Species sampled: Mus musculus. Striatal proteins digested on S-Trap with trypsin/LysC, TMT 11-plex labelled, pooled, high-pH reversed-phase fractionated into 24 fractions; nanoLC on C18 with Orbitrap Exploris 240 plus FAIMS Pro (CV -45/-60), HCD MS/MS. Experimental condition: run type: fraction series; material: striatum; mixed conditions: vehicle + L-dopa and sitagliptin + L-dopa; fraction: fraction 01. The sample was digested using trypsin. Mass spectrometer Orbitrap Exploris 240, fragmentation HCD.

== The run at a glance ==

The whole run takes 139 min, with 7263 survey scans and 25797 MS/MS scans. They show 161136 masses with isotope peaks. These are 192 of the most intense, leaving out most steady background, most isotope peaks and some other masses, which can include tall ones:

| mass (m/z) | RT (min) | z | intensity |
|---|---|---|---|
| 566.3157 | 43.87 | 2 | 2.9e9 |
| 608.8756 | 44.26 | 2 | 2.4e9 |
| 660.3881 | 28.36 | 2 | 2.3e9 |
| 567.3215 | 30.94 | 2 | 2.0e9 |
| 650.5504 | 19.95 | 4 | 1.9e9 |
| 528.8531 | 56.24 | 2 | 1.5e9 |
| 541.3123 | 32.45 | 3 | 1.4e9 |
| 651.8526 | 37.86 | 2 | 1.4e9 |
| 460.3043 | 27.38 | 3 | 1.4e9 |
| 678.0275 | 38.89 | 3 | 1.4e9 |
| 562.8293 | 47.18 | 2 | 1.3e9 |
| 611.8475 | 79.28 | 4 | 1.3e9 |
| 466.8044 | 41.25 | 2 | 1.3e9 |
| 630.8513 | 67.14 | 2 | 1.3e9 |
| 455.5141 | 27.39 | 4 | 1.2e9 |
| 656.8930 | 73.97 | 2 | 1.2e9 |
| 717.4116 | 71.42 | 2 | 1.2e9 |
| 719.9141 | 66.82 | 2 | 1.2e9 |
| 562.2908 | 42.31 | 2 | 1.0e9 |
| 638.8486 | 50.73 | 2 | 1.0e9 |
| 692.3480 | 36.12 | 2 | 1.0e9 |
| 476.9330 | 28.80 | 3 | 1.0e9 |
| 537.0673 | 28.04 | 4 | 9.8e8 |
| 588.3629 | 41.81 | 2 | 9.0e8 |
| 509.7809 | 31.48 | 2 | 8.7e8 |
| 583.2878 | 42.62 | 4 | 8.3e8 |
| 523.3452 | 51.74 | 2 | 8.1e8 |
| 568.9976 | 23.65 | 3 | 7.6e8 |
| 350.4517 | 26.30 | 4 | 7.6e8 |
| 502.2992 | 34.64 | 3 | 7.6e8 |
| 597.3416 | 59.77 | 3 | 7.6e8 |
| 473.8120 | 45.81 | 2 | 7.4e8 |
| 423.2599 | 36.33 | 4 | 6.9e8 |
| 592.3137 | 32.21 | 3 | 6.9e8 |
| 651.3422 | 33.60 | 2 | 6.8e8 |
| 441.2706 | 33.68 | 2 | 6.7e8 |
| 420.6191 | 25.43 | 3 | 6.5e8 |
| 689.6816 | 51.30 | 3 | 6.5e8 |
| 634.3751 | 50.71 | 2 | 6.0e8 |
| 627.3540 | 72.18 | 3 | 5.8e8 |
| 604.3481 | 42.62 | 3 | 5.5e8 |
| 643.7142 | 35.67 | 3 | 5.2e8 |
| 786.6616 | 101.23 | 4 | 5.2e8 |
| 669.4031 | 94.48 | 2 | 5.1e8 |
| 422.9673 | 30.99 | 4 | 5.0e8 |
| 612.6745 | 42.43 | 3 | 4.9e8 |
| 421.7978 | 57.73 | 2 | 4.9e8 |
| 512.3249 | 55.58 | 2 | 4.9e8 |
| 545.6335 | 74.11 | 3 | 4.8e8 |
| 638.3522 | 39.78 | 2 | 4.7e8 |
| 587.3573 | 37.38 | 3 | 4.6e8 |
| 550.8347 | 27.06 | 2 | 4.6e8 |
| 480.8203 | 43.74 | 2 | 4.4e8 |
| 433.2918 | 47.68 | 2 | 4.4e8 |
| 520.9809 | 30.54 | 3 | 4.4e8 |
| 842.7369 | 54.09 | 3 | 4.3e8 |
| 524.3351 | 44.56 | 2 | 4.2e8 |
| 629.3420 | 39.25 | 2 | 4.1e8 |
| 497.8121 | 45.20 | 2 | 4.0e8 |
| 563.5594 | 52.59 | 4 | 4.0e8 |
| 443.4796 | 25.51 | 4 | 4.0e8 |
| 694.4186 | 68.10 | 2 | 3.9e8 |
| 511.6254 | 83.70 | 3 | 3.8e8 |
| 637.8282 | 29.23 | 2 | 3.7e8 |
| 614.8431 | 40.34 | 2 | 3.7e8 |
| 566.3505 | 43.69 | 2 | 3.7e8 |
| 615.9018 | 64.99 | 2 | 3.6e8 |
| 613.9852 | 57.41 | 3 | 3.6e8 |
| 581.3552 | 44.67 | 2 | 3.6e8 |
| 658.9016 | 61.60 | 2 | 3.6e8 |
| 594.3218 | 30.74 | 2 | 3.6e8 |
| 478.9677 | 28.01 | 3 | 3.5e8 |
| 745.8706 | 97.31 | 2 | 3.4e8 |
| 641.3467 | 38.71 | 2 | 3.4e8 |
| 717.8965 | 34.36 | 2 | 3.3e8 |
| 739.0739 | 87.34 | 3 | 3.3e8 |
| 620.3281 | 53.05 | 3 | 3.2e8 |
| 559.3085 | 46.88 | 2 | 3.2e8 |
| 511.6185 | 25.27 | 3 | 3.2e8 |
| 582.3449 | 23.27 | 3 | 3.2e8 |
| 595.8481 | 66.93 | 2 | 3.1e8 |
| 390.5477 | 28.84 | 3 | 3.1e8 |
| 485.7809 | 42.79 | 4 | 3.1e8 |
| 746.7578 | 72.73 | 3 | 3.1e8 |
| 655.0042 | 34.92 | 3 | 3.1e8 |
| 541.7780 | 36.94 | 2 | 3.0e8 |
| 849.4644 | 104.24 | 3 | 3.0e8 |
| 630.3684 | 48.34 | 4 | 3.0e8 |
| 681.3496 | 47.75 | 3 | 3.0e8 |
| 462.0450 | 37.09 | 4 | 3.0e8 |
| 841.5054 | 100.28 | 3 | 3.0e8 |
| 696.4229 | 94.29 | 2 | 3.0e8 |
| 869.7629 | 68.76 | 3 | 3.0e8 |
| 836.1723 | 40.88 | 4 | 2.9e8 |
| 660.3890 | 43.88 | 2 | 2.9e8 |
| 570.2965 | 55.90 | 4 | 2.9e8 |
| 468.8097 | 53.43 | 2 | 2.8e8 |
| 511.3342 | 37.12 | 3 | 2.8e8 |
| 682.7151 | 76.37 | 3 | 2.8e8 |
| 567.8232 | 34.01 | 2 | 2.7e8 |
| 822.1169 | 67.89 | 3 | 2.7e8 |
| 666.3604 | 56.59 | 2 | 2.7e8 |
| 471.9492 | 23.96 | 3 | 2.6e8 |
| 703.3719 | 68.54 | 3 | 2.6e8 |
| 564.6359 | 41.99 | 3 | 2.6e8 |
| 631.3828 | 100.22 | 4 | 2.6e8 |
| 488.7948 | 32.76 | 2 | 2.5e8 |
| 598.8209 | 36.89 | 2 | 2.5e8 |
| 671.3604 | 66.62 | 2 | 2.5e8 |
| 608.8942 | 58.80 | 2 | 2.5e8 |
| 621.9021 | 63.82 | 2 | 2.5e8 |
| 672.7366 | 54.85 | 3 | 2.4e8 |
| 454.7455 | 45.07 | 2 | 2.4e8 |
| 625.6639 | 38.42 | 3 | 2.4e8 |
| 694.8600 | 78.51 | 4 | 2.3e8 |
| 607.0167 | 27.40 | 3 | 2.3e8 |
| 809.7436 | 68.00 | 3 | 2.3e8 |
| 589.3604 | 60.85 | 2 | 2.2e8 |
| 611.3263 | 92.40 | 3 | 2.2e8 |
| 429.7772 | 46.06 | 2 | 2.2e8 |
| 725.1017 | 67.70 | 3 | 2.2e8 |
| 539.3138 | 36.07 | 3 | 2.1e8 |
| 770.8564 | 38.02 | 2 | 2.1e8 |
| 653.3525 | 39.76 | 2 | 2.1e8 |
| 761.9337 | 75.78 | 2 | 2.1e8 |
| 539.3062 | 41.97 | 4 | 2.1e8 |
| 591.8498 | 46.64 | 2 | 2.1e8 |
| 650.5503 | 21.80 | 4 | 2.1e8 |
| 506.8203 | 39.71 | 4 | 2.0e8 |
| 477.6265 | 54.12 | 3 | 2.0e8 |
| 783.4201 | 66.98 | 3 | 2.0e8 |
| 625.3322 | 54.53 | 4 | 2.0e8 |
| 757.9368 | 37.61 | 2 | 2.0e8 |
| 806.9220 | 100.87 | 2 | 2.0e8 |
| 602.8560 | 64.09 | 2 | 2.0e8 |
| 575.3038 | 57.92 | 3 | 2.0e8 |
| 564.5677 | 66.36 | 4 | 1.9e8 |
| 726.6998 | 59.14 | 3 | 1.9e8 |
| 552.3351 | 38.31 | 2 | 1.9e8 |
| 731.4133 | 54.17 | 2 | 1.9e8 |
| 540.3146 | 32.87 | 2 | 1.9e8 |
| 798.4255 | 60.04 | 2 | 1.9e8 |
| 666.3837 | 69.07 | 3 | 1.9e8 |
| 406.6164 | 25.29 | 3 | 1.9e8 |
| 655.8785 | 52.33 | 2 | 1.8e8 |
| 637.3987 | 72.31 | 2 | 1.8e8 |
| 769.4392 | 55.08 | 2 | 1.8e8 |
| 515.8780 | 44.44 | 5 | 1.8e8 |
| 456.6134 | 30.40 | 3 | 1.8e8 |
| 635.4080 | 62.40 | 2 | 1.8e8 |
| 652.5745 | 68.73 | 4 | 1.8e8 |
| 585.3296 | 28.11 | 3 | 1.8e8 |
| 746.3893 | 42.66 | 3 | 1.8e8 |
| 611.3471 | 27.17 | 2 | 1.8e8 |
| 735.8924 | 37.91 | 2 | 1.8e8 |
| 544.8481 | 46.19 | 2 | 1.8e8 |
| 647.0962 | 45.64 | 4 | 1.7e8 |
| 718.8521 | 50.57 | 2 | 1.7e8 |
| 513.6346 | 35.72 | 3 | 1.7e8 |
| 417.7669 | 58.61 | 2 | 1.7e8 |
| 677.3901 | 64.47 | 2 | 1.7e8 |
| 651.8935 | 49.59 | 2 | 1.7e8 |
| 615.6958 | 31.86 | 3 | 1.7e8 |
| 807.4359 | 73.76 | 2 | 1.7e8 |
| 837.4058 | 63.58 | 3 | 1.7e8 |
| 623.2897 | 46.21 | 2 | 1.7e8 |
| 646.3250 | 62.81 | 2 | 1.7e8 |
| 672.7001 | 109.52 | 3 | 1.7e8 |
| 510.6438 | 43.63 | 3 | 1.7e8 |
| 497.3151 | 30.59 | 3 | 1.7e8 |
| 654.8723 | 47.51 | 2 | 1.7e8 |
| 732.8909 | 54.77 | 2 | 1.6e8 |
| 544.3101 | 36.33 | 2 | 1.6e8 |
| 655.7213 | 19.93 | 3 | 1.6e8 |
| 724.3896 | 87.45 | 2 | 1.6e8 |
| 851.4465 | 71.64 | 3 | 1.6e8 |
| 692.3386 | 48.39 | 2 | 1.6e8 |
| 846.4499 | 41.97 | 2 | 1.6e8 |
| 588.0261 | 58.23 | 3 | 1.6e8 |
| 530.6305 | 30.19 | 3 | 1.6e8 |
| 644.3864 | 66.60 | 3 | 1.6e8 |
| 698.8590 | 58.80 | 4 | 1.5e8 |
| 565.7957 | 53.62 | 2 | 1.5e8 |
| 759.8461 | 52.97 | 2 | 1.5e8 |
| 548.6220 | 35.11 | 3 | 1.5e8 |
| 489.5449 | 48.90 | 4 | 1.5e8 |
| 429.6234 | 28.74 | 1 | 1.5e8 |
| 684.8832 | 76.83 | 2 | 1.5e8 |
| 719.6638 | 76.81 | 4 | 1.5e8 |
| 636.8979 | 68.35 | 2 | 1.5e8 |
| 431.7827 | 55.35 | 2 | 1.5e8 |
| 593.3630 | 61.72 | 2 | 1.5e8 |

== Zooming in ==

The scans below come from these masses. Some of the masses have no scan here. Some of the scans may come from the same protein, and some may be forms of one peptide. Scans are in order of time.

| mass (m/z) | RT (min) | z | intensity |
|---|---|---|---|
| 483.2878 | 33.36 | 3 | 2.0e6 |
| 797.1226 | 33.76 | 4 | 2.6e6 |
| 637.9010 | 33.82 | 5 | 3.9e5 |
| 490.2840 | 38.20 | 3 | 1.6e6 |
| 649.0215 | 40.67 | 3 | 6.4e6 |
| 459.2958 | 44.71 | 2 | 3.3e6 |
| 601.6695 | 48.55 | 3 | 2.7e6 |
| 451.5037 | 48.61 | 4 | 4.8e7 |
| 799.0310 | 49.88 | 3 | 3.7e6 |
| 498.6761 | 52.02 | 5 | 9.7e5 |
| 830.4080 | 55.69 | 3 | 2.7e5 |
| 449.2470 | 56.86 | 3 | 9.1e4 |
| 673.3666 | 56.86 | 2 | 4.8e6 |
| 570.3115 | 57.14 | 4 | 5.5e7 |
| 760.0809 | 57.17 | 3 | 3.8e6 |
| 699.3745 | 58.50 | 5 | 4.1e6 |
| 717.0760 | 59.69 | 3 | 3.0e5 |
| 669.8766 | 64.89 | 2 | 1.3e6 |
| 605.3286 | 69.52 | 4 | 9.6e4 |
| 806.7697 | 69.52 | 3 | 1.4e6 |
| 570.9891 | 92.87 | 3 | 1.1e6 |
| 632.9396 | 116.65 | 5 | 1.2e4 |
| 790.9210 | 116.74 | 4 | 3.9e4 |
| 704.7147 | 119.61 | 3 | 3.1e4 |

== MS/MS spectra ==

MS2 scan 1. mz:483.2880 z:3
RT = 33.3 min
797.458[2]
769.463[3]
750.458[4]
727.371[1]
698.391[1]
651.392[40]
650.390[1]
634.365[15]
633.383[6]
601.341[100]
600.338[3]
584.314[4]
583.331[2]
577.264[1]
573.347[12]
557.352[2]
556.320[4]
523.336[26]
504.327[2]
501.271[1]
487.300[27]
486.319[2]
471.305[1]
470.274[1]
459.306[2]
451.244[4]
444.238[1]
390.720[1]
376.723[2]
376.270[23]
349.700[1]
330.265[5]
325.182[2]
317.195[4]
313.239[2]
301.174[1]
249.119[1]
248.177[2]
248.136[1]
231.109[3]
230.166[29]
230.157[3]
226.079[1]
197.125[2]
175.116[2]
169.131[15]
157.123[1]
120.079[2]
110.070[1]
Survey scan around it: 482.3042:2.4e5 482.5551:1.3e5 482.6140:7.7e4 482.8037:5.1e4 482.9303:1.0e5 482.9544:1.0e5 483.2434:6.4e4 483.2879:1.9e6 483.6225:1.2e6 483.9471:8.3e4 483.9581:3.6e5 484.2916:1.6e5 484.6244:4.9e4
Proposed peptide: K[TMT6plex]ENPVQFK[TMT6plex] (prob. 65%); else [TMT6plex]-KENPVQFK[TMT6plex] (prob. 25%)
The peaks do not settle the modification site.
Explained peaks, assuming the first: 120.079 [imm(F)]; 169.131 [int PV-28]; 197.125 [int PV]; 230.166 [whole tag]; 301.174 [b3^2+]; 325.182 [int PVQ]; 330.265 [a1]; 349.700 [b4^2+]; 376.270 [y1]; 390.720 [b5-17^2+]; 459.306 [a2]; 470.274 [b2-17]; 487.300 [b2]; 523.336 [y2]; 573.347 [a3]; 583.331 [b3-18]; 584.314 [b3-17]; 601.341 [b3]; 633.383 [y3-18]; 634.365 [y3-17]; 651.392 [y3]; 698.391 [b4]; 750.458 [y4]; 769.463 [a5]; 797.458 [b5]

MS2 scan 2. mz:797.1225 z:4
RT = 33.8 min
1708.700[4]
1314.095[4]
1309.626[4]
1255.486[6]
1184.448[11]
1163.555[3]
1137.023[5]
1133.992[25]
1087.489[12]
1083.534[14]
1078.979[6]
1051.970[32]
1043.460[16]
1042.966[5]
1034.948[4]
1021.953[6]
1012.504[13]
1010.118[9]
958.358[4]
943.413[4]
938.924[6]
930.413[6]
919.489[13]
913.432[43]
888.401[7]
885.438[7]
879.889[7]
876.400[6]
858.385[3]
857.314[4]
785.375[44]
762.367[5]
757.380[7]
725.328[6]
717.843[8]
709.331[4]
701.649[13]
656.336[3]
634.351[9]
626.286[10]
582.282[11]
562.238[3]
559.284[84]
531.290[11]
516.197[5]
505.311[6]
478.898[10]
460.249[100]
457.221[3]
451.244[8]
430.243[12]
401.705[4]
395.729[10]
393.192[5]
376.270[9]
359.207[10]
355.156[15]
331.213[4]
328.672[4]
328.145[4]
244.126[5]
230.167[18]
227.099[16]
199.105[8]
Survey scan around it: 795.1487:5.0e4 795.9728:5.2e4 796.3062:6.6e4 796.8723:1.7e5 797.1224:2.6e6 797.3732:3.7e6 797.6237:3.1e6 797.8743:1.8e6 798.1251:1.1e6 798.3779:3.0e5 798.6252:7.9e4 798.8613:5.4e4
Proposed peptide: [TMT6plex]-EAEPEQVAPETPEDRDEDEREEK[TMT6plex] (prob. 99%)
Explained peaks: 199.105 [int TP]; 227.099 [int EP]; 230.167 [whole tag]; 328.145 [int PET]; 331.213 [a1]; 355.156 [int PEQ]; 359.207 [b1]; 376.270 [y1]; 395.729 [y4^2+]; 430.243 [b2]; 451.244 [y5-18^2+]; 460.249 [y5^2+]; 478.898 [y9^3+]; 505.311 [y2]; 516.197 [int EDRD]; 531.290 [a3]; 559.284 [b3]; 582.282 [y7^2+]; 626.286 [y13^3+]; 634.351 [y3]; 656.336 [b4]; 701.649 [y15^3+]; 709.331 [y9-17^2+]; 717.843 [y9^2+]; 725.328 [y16^3+]; 757.380 [a5]; 785.375 [b5]; 876.400 [y20^3+]; 879.889 [y12-17^2+]; 885.438 [a6]; 888.401 [y12^2+]; 913.432 [b6]; 919.489 [y5]; 930.413 [y13-17^2+]; 938.924 [y13^2+]; 1012.504 [b7]; 1042.966 [y15-18^2+]; 1043.460 [y15-17^2+]; 1051.970 [y15^2+]; 1078.979 [y16-17^2+]; 1083.534 [b8]; 1087.489 [y16^2+]; 1133.992 [b18^2+]; 1137.023 [y17^2+]; 1163.555 [y7]; 1309.626 [b10]; 1314.095 [y20^2+]

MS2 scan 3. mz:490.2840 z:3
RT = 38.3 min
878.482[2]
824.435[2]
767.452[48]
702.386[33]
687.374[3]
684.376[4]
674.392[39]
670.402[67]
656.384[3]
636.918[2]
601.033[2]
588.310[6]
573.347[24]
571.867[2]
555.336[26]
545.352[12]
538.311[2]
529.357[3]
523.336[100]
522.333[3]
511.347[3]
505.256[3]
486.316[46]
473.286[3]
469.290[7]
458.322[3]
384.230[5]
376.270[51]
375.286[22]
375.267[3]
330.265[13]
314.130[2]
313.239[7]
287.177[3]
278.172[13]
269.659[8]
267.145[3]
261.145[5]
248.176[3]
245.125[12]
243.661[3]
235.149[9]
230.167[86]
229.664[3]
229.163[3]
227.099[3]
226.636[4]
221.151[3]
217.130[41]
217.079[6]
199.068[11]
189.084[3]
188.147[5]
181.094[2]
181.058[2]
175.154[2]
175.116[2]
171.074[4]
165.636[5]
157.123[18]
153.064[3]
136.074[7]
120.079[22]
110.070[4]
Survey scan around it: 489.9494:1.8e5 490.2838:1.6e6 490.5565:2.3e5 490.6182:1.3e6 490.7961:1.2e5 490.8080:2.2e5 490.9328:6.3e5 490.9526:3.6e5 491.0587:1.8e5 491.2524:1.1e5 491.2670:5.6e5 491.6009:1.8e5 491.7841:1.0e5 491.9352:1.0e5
Proposed peptide: K[TMT6plex]QSEPFFK[TMT6plex] (prob. 85%); else [TMT6plex]-KQSEPFFK[TMT6plex] (prob. 5%)
The peaks do not settle the modification site.
Explained peaks, assuming the first: 120.079 [imm(F)]; 189.084 [int SE-28]; 199.068 [int SE-18]; 217.079 [int SE]; 217.130 [int PF-28]; 227.099 [int EP]; 230.167 [whole tag]; 235.149 [b2-17^2+]; 243.661 [b2^2+]; 245.125 [int PF]; 278.172 [b3-18^2+]; 287.177 [b3^2+]; 314.130 [int SEP]; 330.265 [a1]; 376.270 [y1]; 384.230 [y4^2+]; 458.322 [a2]; 469.290 [b2-17]; 486.316 [b2]; 523.336 [y2]; 545.352 [a3]; 555.336 [b3-18]; 573.347 [b3]; 670.402 [y3]; 674.392 [a4]; 684.376 [b4-18]; 702.386 [b4]; 767.452 [y4]; 878.482 [y5-18]

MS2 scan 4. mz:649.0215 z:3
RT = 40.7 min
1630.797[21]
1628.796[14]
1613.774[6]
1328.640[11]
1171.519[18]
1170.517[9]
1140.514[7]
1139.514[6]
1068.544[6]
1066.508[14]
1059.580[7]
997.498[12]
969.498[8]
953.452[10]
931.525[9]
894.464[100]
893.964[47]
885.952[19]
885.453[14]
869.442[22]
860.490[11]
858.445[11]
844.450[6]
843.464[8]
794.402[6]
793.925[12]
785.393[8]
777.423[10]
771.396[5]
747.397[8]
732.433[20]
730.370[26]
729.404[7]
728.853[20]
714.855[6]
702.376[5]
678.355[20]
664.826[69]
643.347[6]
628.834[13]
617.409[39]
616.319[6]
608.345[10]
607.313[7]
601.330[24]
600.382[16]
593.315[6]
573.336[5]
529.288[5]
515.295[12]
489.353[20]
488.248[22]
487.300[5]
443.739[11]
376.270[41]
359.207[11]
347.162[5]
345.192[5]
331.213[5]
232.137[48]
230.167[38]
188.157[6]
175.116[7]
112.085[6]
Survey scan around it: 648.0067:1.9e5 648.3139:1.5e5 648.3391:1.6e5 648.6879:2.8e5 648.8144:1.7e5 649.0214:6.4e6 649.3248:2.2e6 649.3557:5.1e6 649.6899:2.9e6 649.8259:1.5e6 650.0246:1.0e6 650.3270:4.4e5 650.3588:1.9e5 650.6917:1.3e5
Proposed peptide: [TMT6plex]-EELERQAQDQIK[TMT6plex] (prob. 99%)
Explained peaks: 112.085 [imm(R-17)]; 230.167 [whole tag]; 331.213 [a1]; 359.207 [b1]; 376.270 [y1]; 443.739 [b5^2+]; 488.248 [b2]; 489.353 [y2]; 573.336 [a3]; 600.382 [y3-17]; 601.330 [b3]; 607.313 [b8^2+]; 608.345 [y8^2+]; 617.409 [y3]; 643.347 [precursor-17^3+]; 664.826 [b9^2+]; 702.376 [a4]; 728.853 [b10^2+]; 729.404 [y10^2+]; 730.370 [b4]; 732.433 [y4]; 785.393 [b11^2+]; 793.925 [y11^2+]; 843.464 [y5-17]; 860.490 [y5]; 869.442 [b5-17]; 931.525 [y6]; 997.498 [b6-17]; 1059.580 [y7]; 1068.544 [b7-17]; 1328.640 [b9]

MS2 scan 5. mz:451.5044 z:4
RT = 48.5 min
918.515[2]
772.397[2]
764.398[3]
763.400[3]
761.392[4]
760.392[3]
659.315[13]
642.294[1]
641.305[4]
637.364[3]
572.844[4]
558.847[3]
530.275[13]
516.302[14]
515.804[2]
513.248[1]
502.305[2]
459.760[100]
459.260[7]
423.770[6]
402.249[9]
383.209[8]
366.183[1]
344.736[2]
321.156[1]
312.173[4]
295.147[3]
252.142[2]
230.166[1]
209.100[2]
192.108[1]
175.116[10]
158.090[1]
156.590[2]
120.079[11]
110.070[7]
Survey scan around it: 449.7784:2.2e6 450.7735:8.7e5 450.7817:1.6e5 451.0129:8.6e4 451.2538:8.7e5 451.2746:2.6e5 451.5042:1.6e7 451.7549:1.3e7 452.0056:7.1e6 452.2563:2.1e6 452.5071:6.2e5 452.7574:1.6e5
Proposed peptide: [TMT6plex]-TK[TMT6plex]DDIIEFAHR (prob. 99%)
Explained peaks: 110.070 [imm(H)]; 120.079 [imm(F)]; 156.590 [y2^2+]; 158.090 [y1-17]; 175.116 [y1]; 192.108 [y3^2+]; 209.100 [int AH]; 230.166 [whole tag]; 295.147 [y2-17]; 312.173 [y2]; 321.156 [y5-18^2+]; 344.736 [b2^2+]; 366.183 [y3-17]; 383.209 [y3]; 402.249 [b3^2+]; 459.760 [b4^2+]; 513.248 [y4-17]; 516.302 [b5^2+]; 530.275 [y4]; 572.844 [b6^2+]; 637.364 [b7^2+]; 641.305 [y5-18]; 642.294 [y5-17]; 659.315 [y5]; 772.397 [y6]; 918.515 [b4]

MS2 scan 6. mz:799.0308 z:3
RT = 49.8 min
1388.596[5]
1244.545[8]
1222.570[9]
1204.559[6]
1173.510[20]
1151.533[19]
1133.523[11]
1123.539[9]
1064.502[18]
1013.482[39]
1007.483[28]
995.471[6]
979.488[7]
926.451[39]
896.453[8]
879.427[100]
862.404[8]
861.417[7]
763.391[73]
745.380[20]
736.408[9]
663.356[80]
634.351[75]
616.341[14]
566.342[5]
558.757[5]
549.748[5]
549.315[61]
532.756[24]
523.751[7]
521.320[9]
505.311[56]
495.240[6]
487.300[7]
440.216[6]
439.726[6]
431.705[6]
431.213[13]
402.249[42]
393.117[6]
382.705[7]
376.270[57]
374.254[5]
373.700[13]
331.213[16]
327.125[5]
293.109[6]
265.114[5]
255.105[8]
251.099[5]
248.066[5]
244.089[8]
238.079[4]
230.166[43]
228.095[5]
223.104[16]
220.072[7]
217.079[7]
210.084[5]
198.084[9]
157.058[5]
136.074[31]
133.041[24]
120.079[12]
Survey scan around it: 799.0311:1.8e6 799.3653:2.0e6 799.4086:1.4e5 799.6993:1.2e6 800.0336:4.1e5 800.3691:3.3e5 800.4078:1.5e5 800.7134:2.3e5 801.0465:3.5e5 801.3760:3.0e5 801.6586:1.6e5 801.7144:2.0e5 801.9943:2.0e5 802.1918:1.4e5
Proposed peptide: [TMT6plex]-TAFNTDQGSAC[Carbamidomethyl]SYEEEK[TMT6plex] (prob. 99%)
Explained peaks: 120.079 [imm(F)]; 133.041 [imm(C(cam))]; 136.074 [imm(Y)]; 217.079 [int TD]; 220.072 [int C[Carbamidomethyl]S-28]; 223.104 [int SY-28]; 230.166 [whole tag]; 244.089 [int DQ]; 248.066 [int C[Carbamidomethyl]S]; 251.099 [int SY]; 265.114 [int YE-28]; 293.109 [int YE]; 331.213 [b1]; 374.254 [a2]; 376.270 [y1]; 402.249 [b2]; 487.300 [y2-18]; 505.311 [y2]; 521.320 [a3]; 549.315 [b3]; 616.341 [y3-18]; 634.351 [y3]; 663.356 [b4]; 745.380 [y4-18]; 763.391 [y4]; 861.417 [b6-18]; 862.404 [b6-17]; 879.427 [b6]; 926.451 [y5]; 979.488 [a7]; 995.471 [y6-18]; 1007.483 [b7]; 1013.482 [y6]; 1064.502 [b8]; 1123.539 [a9]; 1133.523 [b9-18]; 1151.533 [b9]; 1173.510 [y7]; 1204.559 [b10-18]; 1222.570 [b10]; 1244.545 [y8]; 1388.596 [y10]

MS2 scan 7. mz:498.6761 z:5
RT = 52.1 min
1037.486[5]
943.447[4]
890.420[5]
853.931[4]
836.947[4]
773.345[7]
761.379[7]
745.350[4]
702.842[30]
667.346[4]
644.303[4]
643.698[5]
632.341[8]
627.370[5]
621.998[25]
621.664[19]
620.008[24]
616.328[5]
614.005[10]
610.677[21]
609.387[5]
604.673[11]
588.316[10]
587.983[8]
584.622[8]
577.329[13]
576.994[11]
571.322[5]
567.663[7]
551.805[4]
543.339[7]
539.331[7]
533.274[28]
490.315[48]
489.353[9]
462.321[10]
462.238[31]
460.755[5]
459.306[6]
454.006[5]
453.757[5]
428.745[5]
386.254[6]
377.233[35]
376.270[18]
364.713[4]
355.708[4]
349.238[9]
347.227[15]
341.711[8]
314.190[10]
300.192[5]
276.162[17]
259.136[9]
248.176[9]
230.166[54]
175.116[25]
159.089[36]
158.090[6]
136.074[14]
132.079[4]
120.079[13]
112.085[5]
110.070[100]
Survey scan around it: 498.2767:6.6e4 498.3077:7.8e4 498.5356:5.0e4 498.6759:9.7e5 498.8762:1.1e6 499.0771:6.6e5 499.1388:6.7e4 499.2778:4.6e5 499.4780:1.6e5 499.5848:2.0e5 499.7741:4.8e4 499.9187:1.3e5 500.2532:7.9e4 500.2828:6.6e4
Proposed peptide: [TMT6plex]-FIHTK[TMT6plex]PNRFEEVAWTR (prob. 99%)
Explained peaks: 110.070 [imm(H)]; 112.085 [imm(R-17)]; 120.079 [imm(F)]; 158.090 [y1-17]; 159.089 [imm(W)]; 175.116 [y1]; 230.166 [whole tag]; 259.136 [y2-17]; 276.162 [y2]; 314.190 [b3^2+]; 349.238 [a1]; 355.708 [b4-18^2+]; 364.713 [b4^2+]; 377.233 [b1]; 459.306 [int TK[TMT6plex]]; 462.238 [y3]; 462.321 [a2]; 490.315 [b2]; 533.274 [y4]; 543.339 [b5^2+]; 576.994 [b10^3+]; 577.329 [b10^3+ isotope]; 587.983 [y12^3+]; 588.316 [y12^3+ isotope]; 620.008 [b11^3+]; 621.664 [y13^3+]; 621.998 [y13^3+ isotope]; 627.370 [b3]; 632.341 [y5]; 644.303 [int PNRFE]; 667.346 [y14^3+]; 702.842 [y11^2+]; 761.379 [y6]; 773.345 [int PNRFEE]; 890.420 [y7]; 1037.486 [y8]

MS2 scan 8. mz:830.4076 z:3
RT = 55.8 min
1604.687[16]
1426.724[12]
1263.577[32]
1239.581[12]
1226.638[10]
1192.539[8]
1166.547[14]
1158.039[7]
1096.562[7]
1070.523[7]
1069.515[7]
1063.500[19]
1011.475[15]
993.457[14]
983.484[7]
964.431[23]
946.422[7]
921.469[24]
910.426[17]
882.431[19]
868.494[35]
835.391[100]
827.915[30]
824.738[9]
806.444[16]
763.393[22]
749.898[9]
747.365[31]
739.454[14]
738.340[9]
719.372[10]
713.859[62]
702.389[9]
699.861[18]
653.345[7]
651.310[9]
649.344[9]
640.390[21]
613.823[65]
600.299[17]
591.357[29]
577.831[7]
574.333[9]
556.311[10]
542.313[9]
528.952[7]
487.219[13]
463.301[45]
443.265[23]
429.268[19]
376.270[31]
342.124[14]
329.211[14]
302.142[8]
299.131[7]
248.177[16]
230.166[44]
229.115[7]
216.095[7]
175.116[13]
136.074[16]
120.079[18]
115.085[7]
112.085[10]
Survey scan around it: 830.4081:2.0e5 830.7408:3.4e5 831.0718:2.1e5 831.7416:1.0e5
Proposed peptide: [TMT6plex]-SALRVEPEDAEVEPSNFAGSR (prob. 99%)
Explained peaks: 112.085 [imm(R-17)]; 120.079 [imm(F)]; 175.116 [y1]; 216.095 [int AGS]; 229.115 [int VE]; 230.166 [whole tag]; 299.131 [int PSN]; 302.142 [y3-17]; 329.211 [b4^2+]; 342.124 [int PED]; 443.265 [b6^2+]; 556.311 [b8^2+]; 613.823 [b9^2+]; 640.390 [b4-17]; 649.344 [b10^2+]; 651.310 [y6]; 713.859 [b11^2+]; 738.340 [y7]; 739.454 [b5-17]; 763.393 [b12^2+]; 824.738 [precursor-17^3+]; 827.915 [b13^2+]; 835.391 [y8]; 868.494 [b6-17]; 946.422 [y9-18]; 964.431 [y9]; 1063.500 [y10]; 1192.539 [y11]; 1226.638 [b9]; 1263.577 [y12]; 1426.724 [b11]; 1604.687 [y15]

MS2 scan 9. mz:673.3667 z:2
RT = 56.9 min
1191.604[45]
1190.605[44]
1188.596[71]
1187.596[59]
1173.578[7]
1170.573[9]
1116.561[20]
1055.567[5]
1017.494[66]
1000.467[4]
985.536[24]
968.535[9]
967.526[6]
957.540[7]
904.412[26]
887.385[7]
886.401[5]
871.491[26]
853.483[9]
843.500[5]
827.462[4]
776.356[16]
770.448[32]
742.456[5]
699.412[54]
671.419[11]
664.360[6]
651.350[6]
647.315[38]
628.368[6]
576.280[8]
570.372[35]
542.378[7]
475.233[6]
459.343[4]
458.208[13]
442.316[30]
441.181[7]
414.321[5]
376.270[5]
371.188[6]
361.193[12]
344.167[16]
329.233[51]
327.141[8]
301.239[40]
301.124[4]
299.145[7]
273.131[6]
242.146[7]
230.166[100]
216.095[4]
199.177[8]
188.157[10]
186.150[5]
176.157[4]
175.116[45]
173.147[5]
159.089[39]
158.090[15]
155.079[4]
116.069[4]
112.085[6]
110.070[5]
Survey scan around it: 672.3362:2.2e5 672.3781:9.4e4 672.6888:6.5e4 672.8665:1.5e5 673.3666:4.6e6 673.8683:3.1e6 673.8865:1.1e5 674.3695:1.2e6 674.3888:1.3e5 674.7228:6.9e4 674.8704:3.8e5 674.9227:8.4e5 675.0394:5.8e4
Proposed peptide: [TMT6plex]-VLQEATNWR (prob. 99%)
Explained peaks: 112.085 [imm(R-17)]; 158.090 [y1-17]; 159.089 [imm(W)]; 175.116 [y1]; 216.095 [int TN]; 230.166 [whole tag]; 242.146 [int LQ]; 273.131 [int NW-28]; 301.124 [int NW]; 301.239 [a1]; 329.233 [b1]; 344.167 [y2-17]; 361.193 [y2]; 371.188 [int LQE]; 414.321 [a2]; 442.316 [b2]; 458.208 [y3-17]; 475.233 [y3]; 542.378 [a3]; 570.372 [b3]; 576.280 [y4]; 647.315 [y5]; 664.360 [precursor-18^2+]; 671.419 [a4]; 699.412 [b4]; 742.456 [a5]; 770.448 [b5]; 776.356 [y6]; 843.500 [a6]; 853.483 [b6-18]; 871.491 [b6]; 886.401 [y7-18]; 887.385 [y7-17]; 904.412 [y7]; 957.540 [a7]; 967.526 [b7-18]; 985.536 [b7]; 1000.467 [y8-17]; 1017.494 [y8]

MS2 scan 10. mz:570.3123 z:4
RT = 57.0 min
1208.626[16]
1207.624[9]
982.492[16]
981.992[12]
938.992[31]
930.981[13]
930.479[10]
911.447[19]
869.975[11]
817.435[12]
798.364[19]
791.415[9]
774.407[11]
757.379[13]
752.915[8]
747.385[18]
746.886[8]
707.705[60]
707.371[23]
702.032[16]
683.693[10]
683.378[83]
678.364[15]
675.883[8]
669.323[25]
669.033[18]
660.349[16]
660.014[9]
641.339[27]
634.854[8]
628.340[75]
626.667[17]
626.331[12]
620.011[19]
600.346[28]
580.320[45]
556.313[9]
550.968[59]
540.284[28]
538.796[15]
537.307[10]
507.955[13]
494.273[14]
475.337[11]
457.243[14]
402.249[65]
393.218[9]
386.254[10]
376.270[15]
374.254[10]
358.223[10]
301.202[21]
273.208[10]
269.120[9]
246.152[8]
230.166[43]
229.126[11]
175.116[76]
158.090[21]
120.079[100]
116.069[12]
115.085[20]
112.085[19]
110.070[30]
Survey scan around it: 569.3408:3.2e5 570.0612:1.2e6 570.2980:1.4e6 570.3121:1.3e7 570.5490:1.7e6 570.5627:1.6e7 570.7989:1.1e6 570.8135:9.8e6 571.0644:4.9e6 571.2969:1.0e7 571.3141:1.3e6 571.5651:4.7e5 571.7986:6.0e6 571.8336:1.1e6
Proposed peptide: [TMT6plex]-ATPEERPK[TMT6plex]LEEFFAR (prob. 99%)
Explained peaks: 112.085 [imm(R-17)]; 120.079 [imm(F)]; 158.090 [y1-17]; 175.116 [y1]; 229.126 [y2-17]; 230.166 [whole tag]; 246.152 [y2]; 273.208 [a1]; 301.202 [b1]; 374.254 [a2]; 393.218 [y3]; 402.249 [b2]; 457.243 [b6^2+]; 507.955 [y10^3+]; 537.307 [b10^3+]; 540.284 [y4]; 550.968 [y11^3+]; 580.320 [b11^3+]; 600.346 [a4]; 626.331 [y13^3+]; 626.667 [y13^3+ isotope]; 628.340 [b4]; 634.854 [y8^2+]; 660.014 [y14^3+]; 660.349 [y14^3+ isotope]; 669.323 [y5]; 675.883 [b8-17^2+]; 678.364 [b13^3+]; 683.378 [y9^2+]; 752.915 [y10-17^2+]; 757.379 [b5]; 798.364 [y6]; 817.435 [y11-17^2+]; 869.975 [b11^2+]; 911.447 [y7]; 930.479 [y13-17^2+]; 930.981 [y13-17^2+ isotope]; 938.992 [y13^2+]

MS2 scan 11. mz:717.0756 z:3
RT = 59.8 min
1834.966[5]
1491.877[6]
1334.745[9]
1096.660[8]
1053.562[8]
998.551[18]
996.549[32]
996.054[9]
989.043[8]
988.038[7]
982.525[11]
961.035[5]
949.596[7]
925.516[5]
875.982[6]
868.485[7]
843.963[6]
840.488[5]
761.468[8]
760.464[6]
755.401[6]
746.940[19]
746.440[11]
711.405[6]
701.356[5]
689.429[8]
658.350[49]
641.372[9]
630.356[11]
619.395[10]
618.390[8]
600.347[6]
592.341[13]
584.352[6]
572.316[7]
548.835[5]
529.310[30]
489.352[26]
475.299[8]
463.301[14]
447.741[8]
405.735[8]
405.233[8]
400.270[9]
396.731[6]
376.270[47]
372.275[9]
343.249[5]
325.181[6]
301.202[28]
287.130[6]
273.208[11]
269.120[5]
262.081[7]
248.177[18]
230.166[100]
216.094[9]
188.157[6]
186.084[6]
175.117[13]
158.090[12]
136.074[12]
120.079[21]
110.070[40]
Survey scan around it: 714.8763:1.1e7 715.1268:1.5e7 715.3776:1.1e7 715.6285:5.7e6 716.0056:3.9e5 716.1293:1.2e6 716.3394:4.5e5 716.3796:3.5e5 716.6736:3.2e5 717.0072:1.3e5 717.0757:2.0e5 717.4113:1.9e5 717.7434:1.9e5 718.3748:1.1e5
Proposed peptide: [TMT6plex]-AVEEPLNAFK[TMT6plex]ESK[TMT6plex] (prob. 99%)
Explained peaks: 120.079 [imm(F)]; 158.090 [int NA-28]; 186.084 [int NA]; 230.166 [whole tag]; 273.208 [a1]; 301.202 [b1]; 325.181 [int PLN]; 372.275 [a2]; 376.270 [y1]; 400.270 [b2]; 463.301 [y2]; 475.299 [y4^2+]; 529.310 [b3]; 548.835 [y5^2+]; 584.352 [y6^2+]; 592.341 [y3]; 630.356 [a4]; 641.372 [y7^2+]; 658.350 [b4]; 711.405 [precursor-17^3+]; 746.440 [y9^2+]; 746.940 [y9^2+ isotope]; 755.401 [b5]; 840.488 [a6]; 843.963 [b11^2+]; 868.485 [b6]; 949.596 [y4]; 982.525 [b7]; 1053.562 [b8]; 1096.660 [y5]; 1491.877 [y9]

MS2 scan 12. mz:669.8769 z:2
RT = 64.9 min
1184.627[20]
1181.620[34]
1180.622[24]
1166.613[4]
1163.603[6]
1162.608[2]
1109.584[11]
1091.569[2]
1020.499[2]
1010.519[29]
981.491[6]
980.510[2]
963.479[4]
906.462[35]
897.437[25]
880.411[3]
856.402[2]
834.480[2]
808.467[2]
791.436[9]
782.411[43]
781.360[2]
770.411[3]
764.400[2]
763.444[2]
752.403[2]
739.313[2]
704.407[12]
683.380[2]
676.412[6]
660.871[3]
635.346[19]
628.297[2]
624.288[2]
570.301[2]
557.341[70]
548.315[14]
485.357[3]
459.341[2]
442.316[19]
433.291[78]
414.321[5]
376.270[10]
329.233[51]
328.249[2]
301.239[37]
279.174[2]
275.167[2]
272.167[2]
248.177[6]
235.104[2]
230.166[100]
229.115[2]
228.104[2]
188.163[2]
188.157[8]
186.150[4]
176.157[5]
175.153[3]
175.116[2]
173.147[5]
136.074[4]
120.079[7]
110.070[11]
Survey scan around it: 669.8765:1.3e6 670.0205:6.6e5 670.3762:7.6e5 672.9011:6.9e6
Proposed peptide: [TMT6plex]-VIDFSDGK[TMT6plex] (prob. 99%)
Explained peaks: 120.079 [imm(F)]; 229.115 [int ID]; 230.166 [whole tag]; 235.104 [int FS]; 301.239 [a1]; 329.233 [b1]; 376.270 [y1]; 414.321 [a2]; 433.291 [y2]; 442.316 [b2]; 548.315 [y3]; 557.341 [b3]; 635.346 [y4]; 660.871 [precursor-18^2+]; 676.412 [a4]; 704.407 [b4]; 763.444 [a5]; 764.400 [y5-18]; 782.411 [y5]; 791.436 [b5]; 880.411 [y6-17]; 897.437 [y6]; 906.462 [b6]; 963.479 [b7]; 1010.519 [y7]

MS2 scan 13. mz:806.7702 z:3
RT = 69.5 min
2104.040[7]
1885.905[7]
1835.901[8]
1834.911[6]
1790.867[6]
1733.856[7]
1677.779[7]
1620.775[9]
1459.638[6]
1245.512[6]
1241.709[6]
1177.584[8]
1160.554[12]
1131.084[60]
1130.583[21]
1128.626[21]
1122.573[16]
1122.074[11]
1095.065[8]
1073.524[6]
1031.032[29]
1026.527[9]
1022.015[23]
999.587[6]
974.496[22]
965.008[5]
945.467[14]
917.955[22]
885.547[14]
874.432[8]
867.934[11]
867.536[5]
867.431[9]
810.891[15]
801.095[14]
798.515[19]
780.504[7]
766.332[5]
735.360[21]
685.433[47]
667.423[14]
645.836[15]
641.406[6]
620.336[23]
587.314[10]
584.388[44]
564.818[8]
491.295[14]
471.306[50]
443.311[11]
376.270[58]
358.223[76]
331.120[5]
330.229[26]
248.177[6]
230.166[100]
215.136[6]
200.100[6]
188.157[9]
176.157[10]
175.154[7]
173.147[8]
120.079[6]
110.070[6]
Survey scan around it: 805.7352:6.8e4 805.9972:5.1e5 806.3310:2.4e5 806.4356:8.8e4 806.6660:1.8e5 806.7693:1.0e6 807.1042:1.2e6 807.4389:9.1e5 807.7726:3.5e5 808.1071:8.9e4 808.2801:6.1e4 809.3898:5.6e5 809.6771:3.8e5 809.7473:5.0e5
Proposed peptide: [TMT6plex]-QLLTLSNELSQARDEN[Deamidated]K[TMT6plex] (prob. 99%)
Explained peaks: 200.100 [int QA]; 215.136 [int LT]; 230.166 [whole tag]; 330.229 [a1]; 331.120 [int SNE]; 358.223 [b1]; 376.270 [y1]; 443.311 [a2]; 471.306 [b2]; 491.295 [y2]; 584.388 [b3]; 620.336 [y3]; 645.836 [y9^2+]; 667.423 [b4-18]; 685.433 [b4]; 735.360 [y4]; 780.504 [b5-18]; 798.515 [b5]; 801.095 [precursor-17^3+]; 810.891 [y12^2+]; 867.431 [y13^2+]; 867.536 [b6-18]; 867.934 [y13^2+ isotope]; 874.432 [y5-17]; 885.547 [b6]; 917.955 [y14^2+]; 945.467 [y6-17]; 974.496 [y15^2+]; 999.587 [b7]; 1022.015 [b16^2+]; 1031.032 [y16^2+]; 1073.524 [y7-17]; 1128.626 [b8]; 1160.554 [y8-17]; 1177.584 [y8]; 1241.709 [b9]; 1620.775 [y12]; 1733.856 [y13]; 1834.911 [y14]; 1835.901 [y14 isotope]

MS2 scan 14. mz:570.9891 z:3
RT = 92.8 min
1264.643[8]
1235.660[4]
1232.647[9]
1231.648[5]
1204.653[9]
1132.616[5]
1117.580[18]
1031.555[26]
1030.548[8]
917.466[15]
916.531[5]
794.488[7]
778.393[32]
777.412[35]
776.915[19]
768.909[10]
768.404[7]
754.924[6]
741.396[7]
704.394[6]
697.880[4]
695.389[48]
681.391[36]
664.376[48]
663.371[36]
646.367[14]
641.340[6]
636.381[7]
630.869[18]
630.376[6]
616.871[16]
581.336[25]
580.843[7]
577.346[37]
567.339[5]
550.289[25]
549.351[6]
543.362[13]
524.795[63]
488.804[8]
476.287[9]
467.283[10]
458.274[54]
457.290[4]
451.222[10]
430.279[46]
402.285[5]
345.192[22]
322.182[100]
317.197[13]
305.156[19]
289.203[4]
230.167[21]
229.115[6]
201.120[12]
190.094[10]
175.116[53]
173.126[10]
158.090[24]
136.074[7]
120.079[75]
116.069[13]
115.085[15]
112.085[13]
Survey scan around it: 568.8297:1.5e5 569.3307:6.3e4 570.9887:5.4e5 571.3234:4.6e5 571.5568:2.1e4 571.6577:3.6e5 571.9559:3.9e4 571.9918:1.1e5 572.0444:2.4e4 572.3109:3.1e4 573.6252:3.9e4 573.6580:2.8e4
Proposed peptide: [TMT6plex]-SLFSLRDIVEFR (prob. 99%)
Explained peaks: 112.085 [imm(R-17)]; 120.079 [imm(F)]; 158.090 [y1-17]; 173.126 [int SL-28]; 175.116 [y1]; 201.120 [int SL]; 229.115 [int DI]; 230.167 [whole tag]; 289.203 [a1]; 305.156 [y2-17]; 317.197 [b1]; 322.182 [y2]; 402.285 [a2]; 430.279 [b2]; 451.222 [y3]; 458.274 [b6-18^2+]; 467.283 [b6^2+]; 524.795 [b7^2+]; 549.351 [a3]; 550.289 [y4]; 577.346 [b3]; 581.336 [b8^2+]; 630.869 [b9^2+]; 636.381 [a4]; 641.340 [y10^2+]; 646.367 [b4-18]; 663.371 [y5]; 664.376 [b4]; 695.389 [b10^2+]; 697.880 [y11^2+]; 778.393 [y6]; 916.531 [b6-17]; 917.466 [y7-17]; 1030.548 [y8-17]; 1031.555 [b7-17]; 1117.580 [y9-17]; 1264.643 [y10-17]

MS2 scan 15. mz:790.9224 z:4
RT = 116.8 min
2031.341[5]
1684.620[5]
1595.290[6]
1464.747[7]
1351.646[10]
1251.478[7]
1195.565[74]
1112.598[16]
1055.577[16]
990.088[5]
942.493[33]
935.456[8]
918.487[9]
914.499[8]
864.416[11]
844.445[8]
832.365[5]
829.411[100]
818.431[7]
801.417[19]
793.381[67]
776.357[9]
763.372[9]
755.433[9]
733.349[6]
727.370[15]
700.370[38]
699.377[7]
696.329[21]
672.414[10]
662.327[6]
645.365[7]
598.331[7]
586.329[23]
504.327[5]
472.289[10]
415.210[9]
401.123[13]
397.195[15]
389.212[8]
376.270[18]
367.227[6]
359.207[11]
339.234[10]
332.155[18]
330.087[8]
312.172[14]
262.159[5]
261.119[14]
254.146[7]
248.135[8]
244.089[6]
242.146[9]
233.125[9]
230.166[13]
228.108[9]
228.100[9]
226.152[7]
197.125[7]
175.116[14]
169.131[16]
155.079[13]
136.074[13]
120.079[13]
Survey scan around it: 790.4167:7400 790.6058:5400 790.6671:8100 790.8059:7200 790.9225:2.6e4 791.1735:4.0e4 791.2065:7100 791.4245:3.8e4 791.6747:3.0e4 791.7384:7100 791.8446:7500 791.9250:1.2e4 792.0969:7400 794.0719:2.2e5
Proposed peptide: [TMT6plex]-ELNNEILGPVIQFLGVPYAAPPTGEHR (prob. 99%)
Explained peaks: 120.079 [imm(F)]; 136.074 [imm(Y)]; 155.079 [int GP]; 169.131 [int PV-28]; 175.116 [y1]; 197.125 [int PV]; 230.166 [whole tag]; 233.125 [int PY-28]; 242.146 [int IQ]; 244.089 [int NE]; 254.146 [int GPV]; 261.119 [int PY]; 312.172 [y2]; 332.155 [int PYA]; 359.207 [b1]; 367.227 [int LGPV]; 389.212 [int IQF]; 397.195 [y7^2+]; 472.289 [b2]; 586.329 [b3]; 696.329 [y6]; 700.370 [b4]; 776.357 [y7-17]; 793.381 [y7]; 801.417 [a5]; 829.411 [b5]; 864.416 [y8]; 914.499 [a6]; 935.456 [y9]; 942.493 [b6]; 1055.577 [b7]; 1112.598 [b8]; 1195.565 [y11]; 1351.646 [y13]; 1464.747 [y14]

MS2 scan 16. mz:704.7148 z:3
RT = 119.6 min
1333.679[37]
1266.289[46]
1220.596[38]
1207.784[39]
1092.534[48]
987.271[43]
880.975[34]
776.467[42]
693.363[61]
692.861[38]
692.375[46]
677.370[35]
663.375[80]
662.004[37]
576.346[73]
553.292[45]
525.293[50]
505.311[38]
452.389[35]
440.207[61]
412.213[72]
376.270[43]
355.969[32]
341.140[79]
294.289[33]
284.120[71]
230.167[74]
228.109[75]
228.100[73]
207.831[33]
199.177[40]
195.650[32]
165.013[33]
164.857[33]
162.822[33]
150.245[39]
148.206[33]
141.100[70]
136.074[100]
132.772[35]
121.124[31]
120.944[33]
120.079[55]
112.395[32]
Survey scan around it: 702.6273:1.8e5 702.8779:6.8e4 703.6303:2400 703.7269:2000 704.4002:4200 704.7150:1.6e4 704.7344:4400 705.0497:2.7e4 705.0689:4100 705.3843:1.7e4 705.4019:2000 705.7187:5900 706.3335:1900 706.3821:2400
Proposed peptide: not identified

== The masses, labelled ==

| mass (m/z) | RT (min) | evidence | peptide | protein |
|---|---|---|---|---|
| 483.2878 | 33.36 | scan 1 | K[TMT6plex]ENPVQFK[TMT6plex] (site uncertain) | Ezr |
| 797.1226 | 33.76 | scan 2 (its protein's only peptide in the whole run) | [TMT6plex]-EAEPEQVAPETPEDRDEDEREEK[TMT6plex] | Dnmt1 (rests on one peptide) |
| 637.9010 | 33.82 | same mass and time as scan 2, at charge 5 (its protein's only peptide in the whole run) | [TMT6plex]-EAEPEQVAPETPEDRDEDEREEK[TMT6plex] | Dnmt1 (rests on one peptide) |
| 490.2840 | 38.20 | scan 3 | K[TMT6plex]QSEPFFK[TMT6plex] (site uncertain) | G6pdx (or a close relative) |
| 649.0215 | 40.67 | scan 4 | [TMT6plex]-EELERQAQDQIK[TMT6plex] | Ezr |
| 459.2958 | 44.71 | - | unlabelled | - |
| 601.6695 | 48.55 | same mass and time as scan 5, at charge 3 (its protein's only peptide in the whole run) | [TMT6plex]-TK[TMT6plex]DDIIEFAHR | Tmx3 (rests on one peptide) |
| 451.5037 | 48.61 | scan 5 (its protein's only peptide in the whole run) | [TMT6plex]-TK[TMT6plex]DDIIEFAHR | Tmx3 (rests on one peptide) |
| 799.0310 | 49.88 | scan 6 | [TMT6plex]-TAFNTDQGSAC[Carbamidomethyl]SYEEEK[TMT6plex] | Cd47 |
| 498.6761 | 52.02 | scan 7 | [TMT6plex]-FIHTK[TMT6plex]PNRFEEVAWTR | Nlgn1 |
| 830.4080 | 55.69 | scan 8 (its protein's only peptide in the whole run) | [TMT6plex]-SALRVEPEDAEVEPSNFAGSR | Zcchc2 (rests on one peptide) |
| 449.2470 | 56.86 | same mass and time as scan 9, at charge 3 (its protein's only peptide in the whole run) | [TMT6plex]-VLQEATNWR | Ddn (rests on one peptide) |
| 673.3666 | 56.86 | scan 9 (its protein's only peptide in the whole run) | [TMT6plex]-VLQEATNWR | Ddn (rests on one peptide) |
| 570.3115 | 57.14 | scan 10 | [TMT6plex]-ATPEERPK[TMT6plex]LEEFFAR | G6pdx |
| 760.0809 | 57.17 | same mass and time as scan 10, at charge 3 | [TMT6plex]-ATPEERPK[TMT6plex]LEEFFAR | G6pdx |
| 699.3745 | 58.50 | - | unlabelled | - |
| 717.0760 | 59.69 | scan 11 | [TMT6plex]-AVEEPLNAFK[TMT6plex]ESK[TMT6plex] | Cd47 |
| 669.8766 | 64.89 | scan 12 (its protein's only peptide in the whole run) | [TMT6plex]-VIDFSDGK[TMT6plex] | Vstm2l (rests on one peptide) |
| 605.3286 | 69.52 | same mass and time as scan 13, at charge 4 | [TMT6plex]-QLLTLSNELSQARDEN[Deamidated]K[TMT6plex] | Ezr |
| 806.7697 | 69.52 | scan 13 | [TMT6plex]-QLLTLSNELSQARDEN[Deamidated]K[TMT6plex] | Ezr |
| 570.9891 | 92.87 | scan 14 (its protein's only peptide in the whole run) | [TMT6plex]-SLFSLRDIVEFR | Cr1l (rests on one peptide) |
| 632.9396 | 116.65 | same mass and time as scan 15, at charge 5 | [TMT6plex]-ELNNEILGPVIQFLGVPYAAPPTGEHR | Nlgn1 |
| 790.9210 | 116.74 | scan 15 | [TMT6plex]-ELNNEILGPVIQFLGVPYAAPPTGEHR | Nlgn1 |
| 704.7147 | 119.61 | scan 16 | unlabelled | - |

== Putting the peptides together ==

- Scans 1, 4 and 13: 3 peptides of Ezrin (Ezr, P26040). These scans cover residues 72-79, 401-412 and 530-546 of its 586 residues.
- Scans 3 and 10: 2 peptides of Glucose-6-phosphate 1-dehydrogenase X (G6pdx, Q00612). These scans cover residues 82-104 of its 515 residues. 1 of the peptides could also come from a close relative.
- Scans 6 and 11: 2 peptides of Leukocyte surface antigen CD47 (Cd47, A0A2R8W6P0). These scans cover residues 131-147 and 324-336 of its 342 residues.
- Scans 7 and 15: 2 peptides of Neuroligin-1 (Nlgn1, Q99K10). These scans cover residues 68-94 and 582-597 of its 843 residues.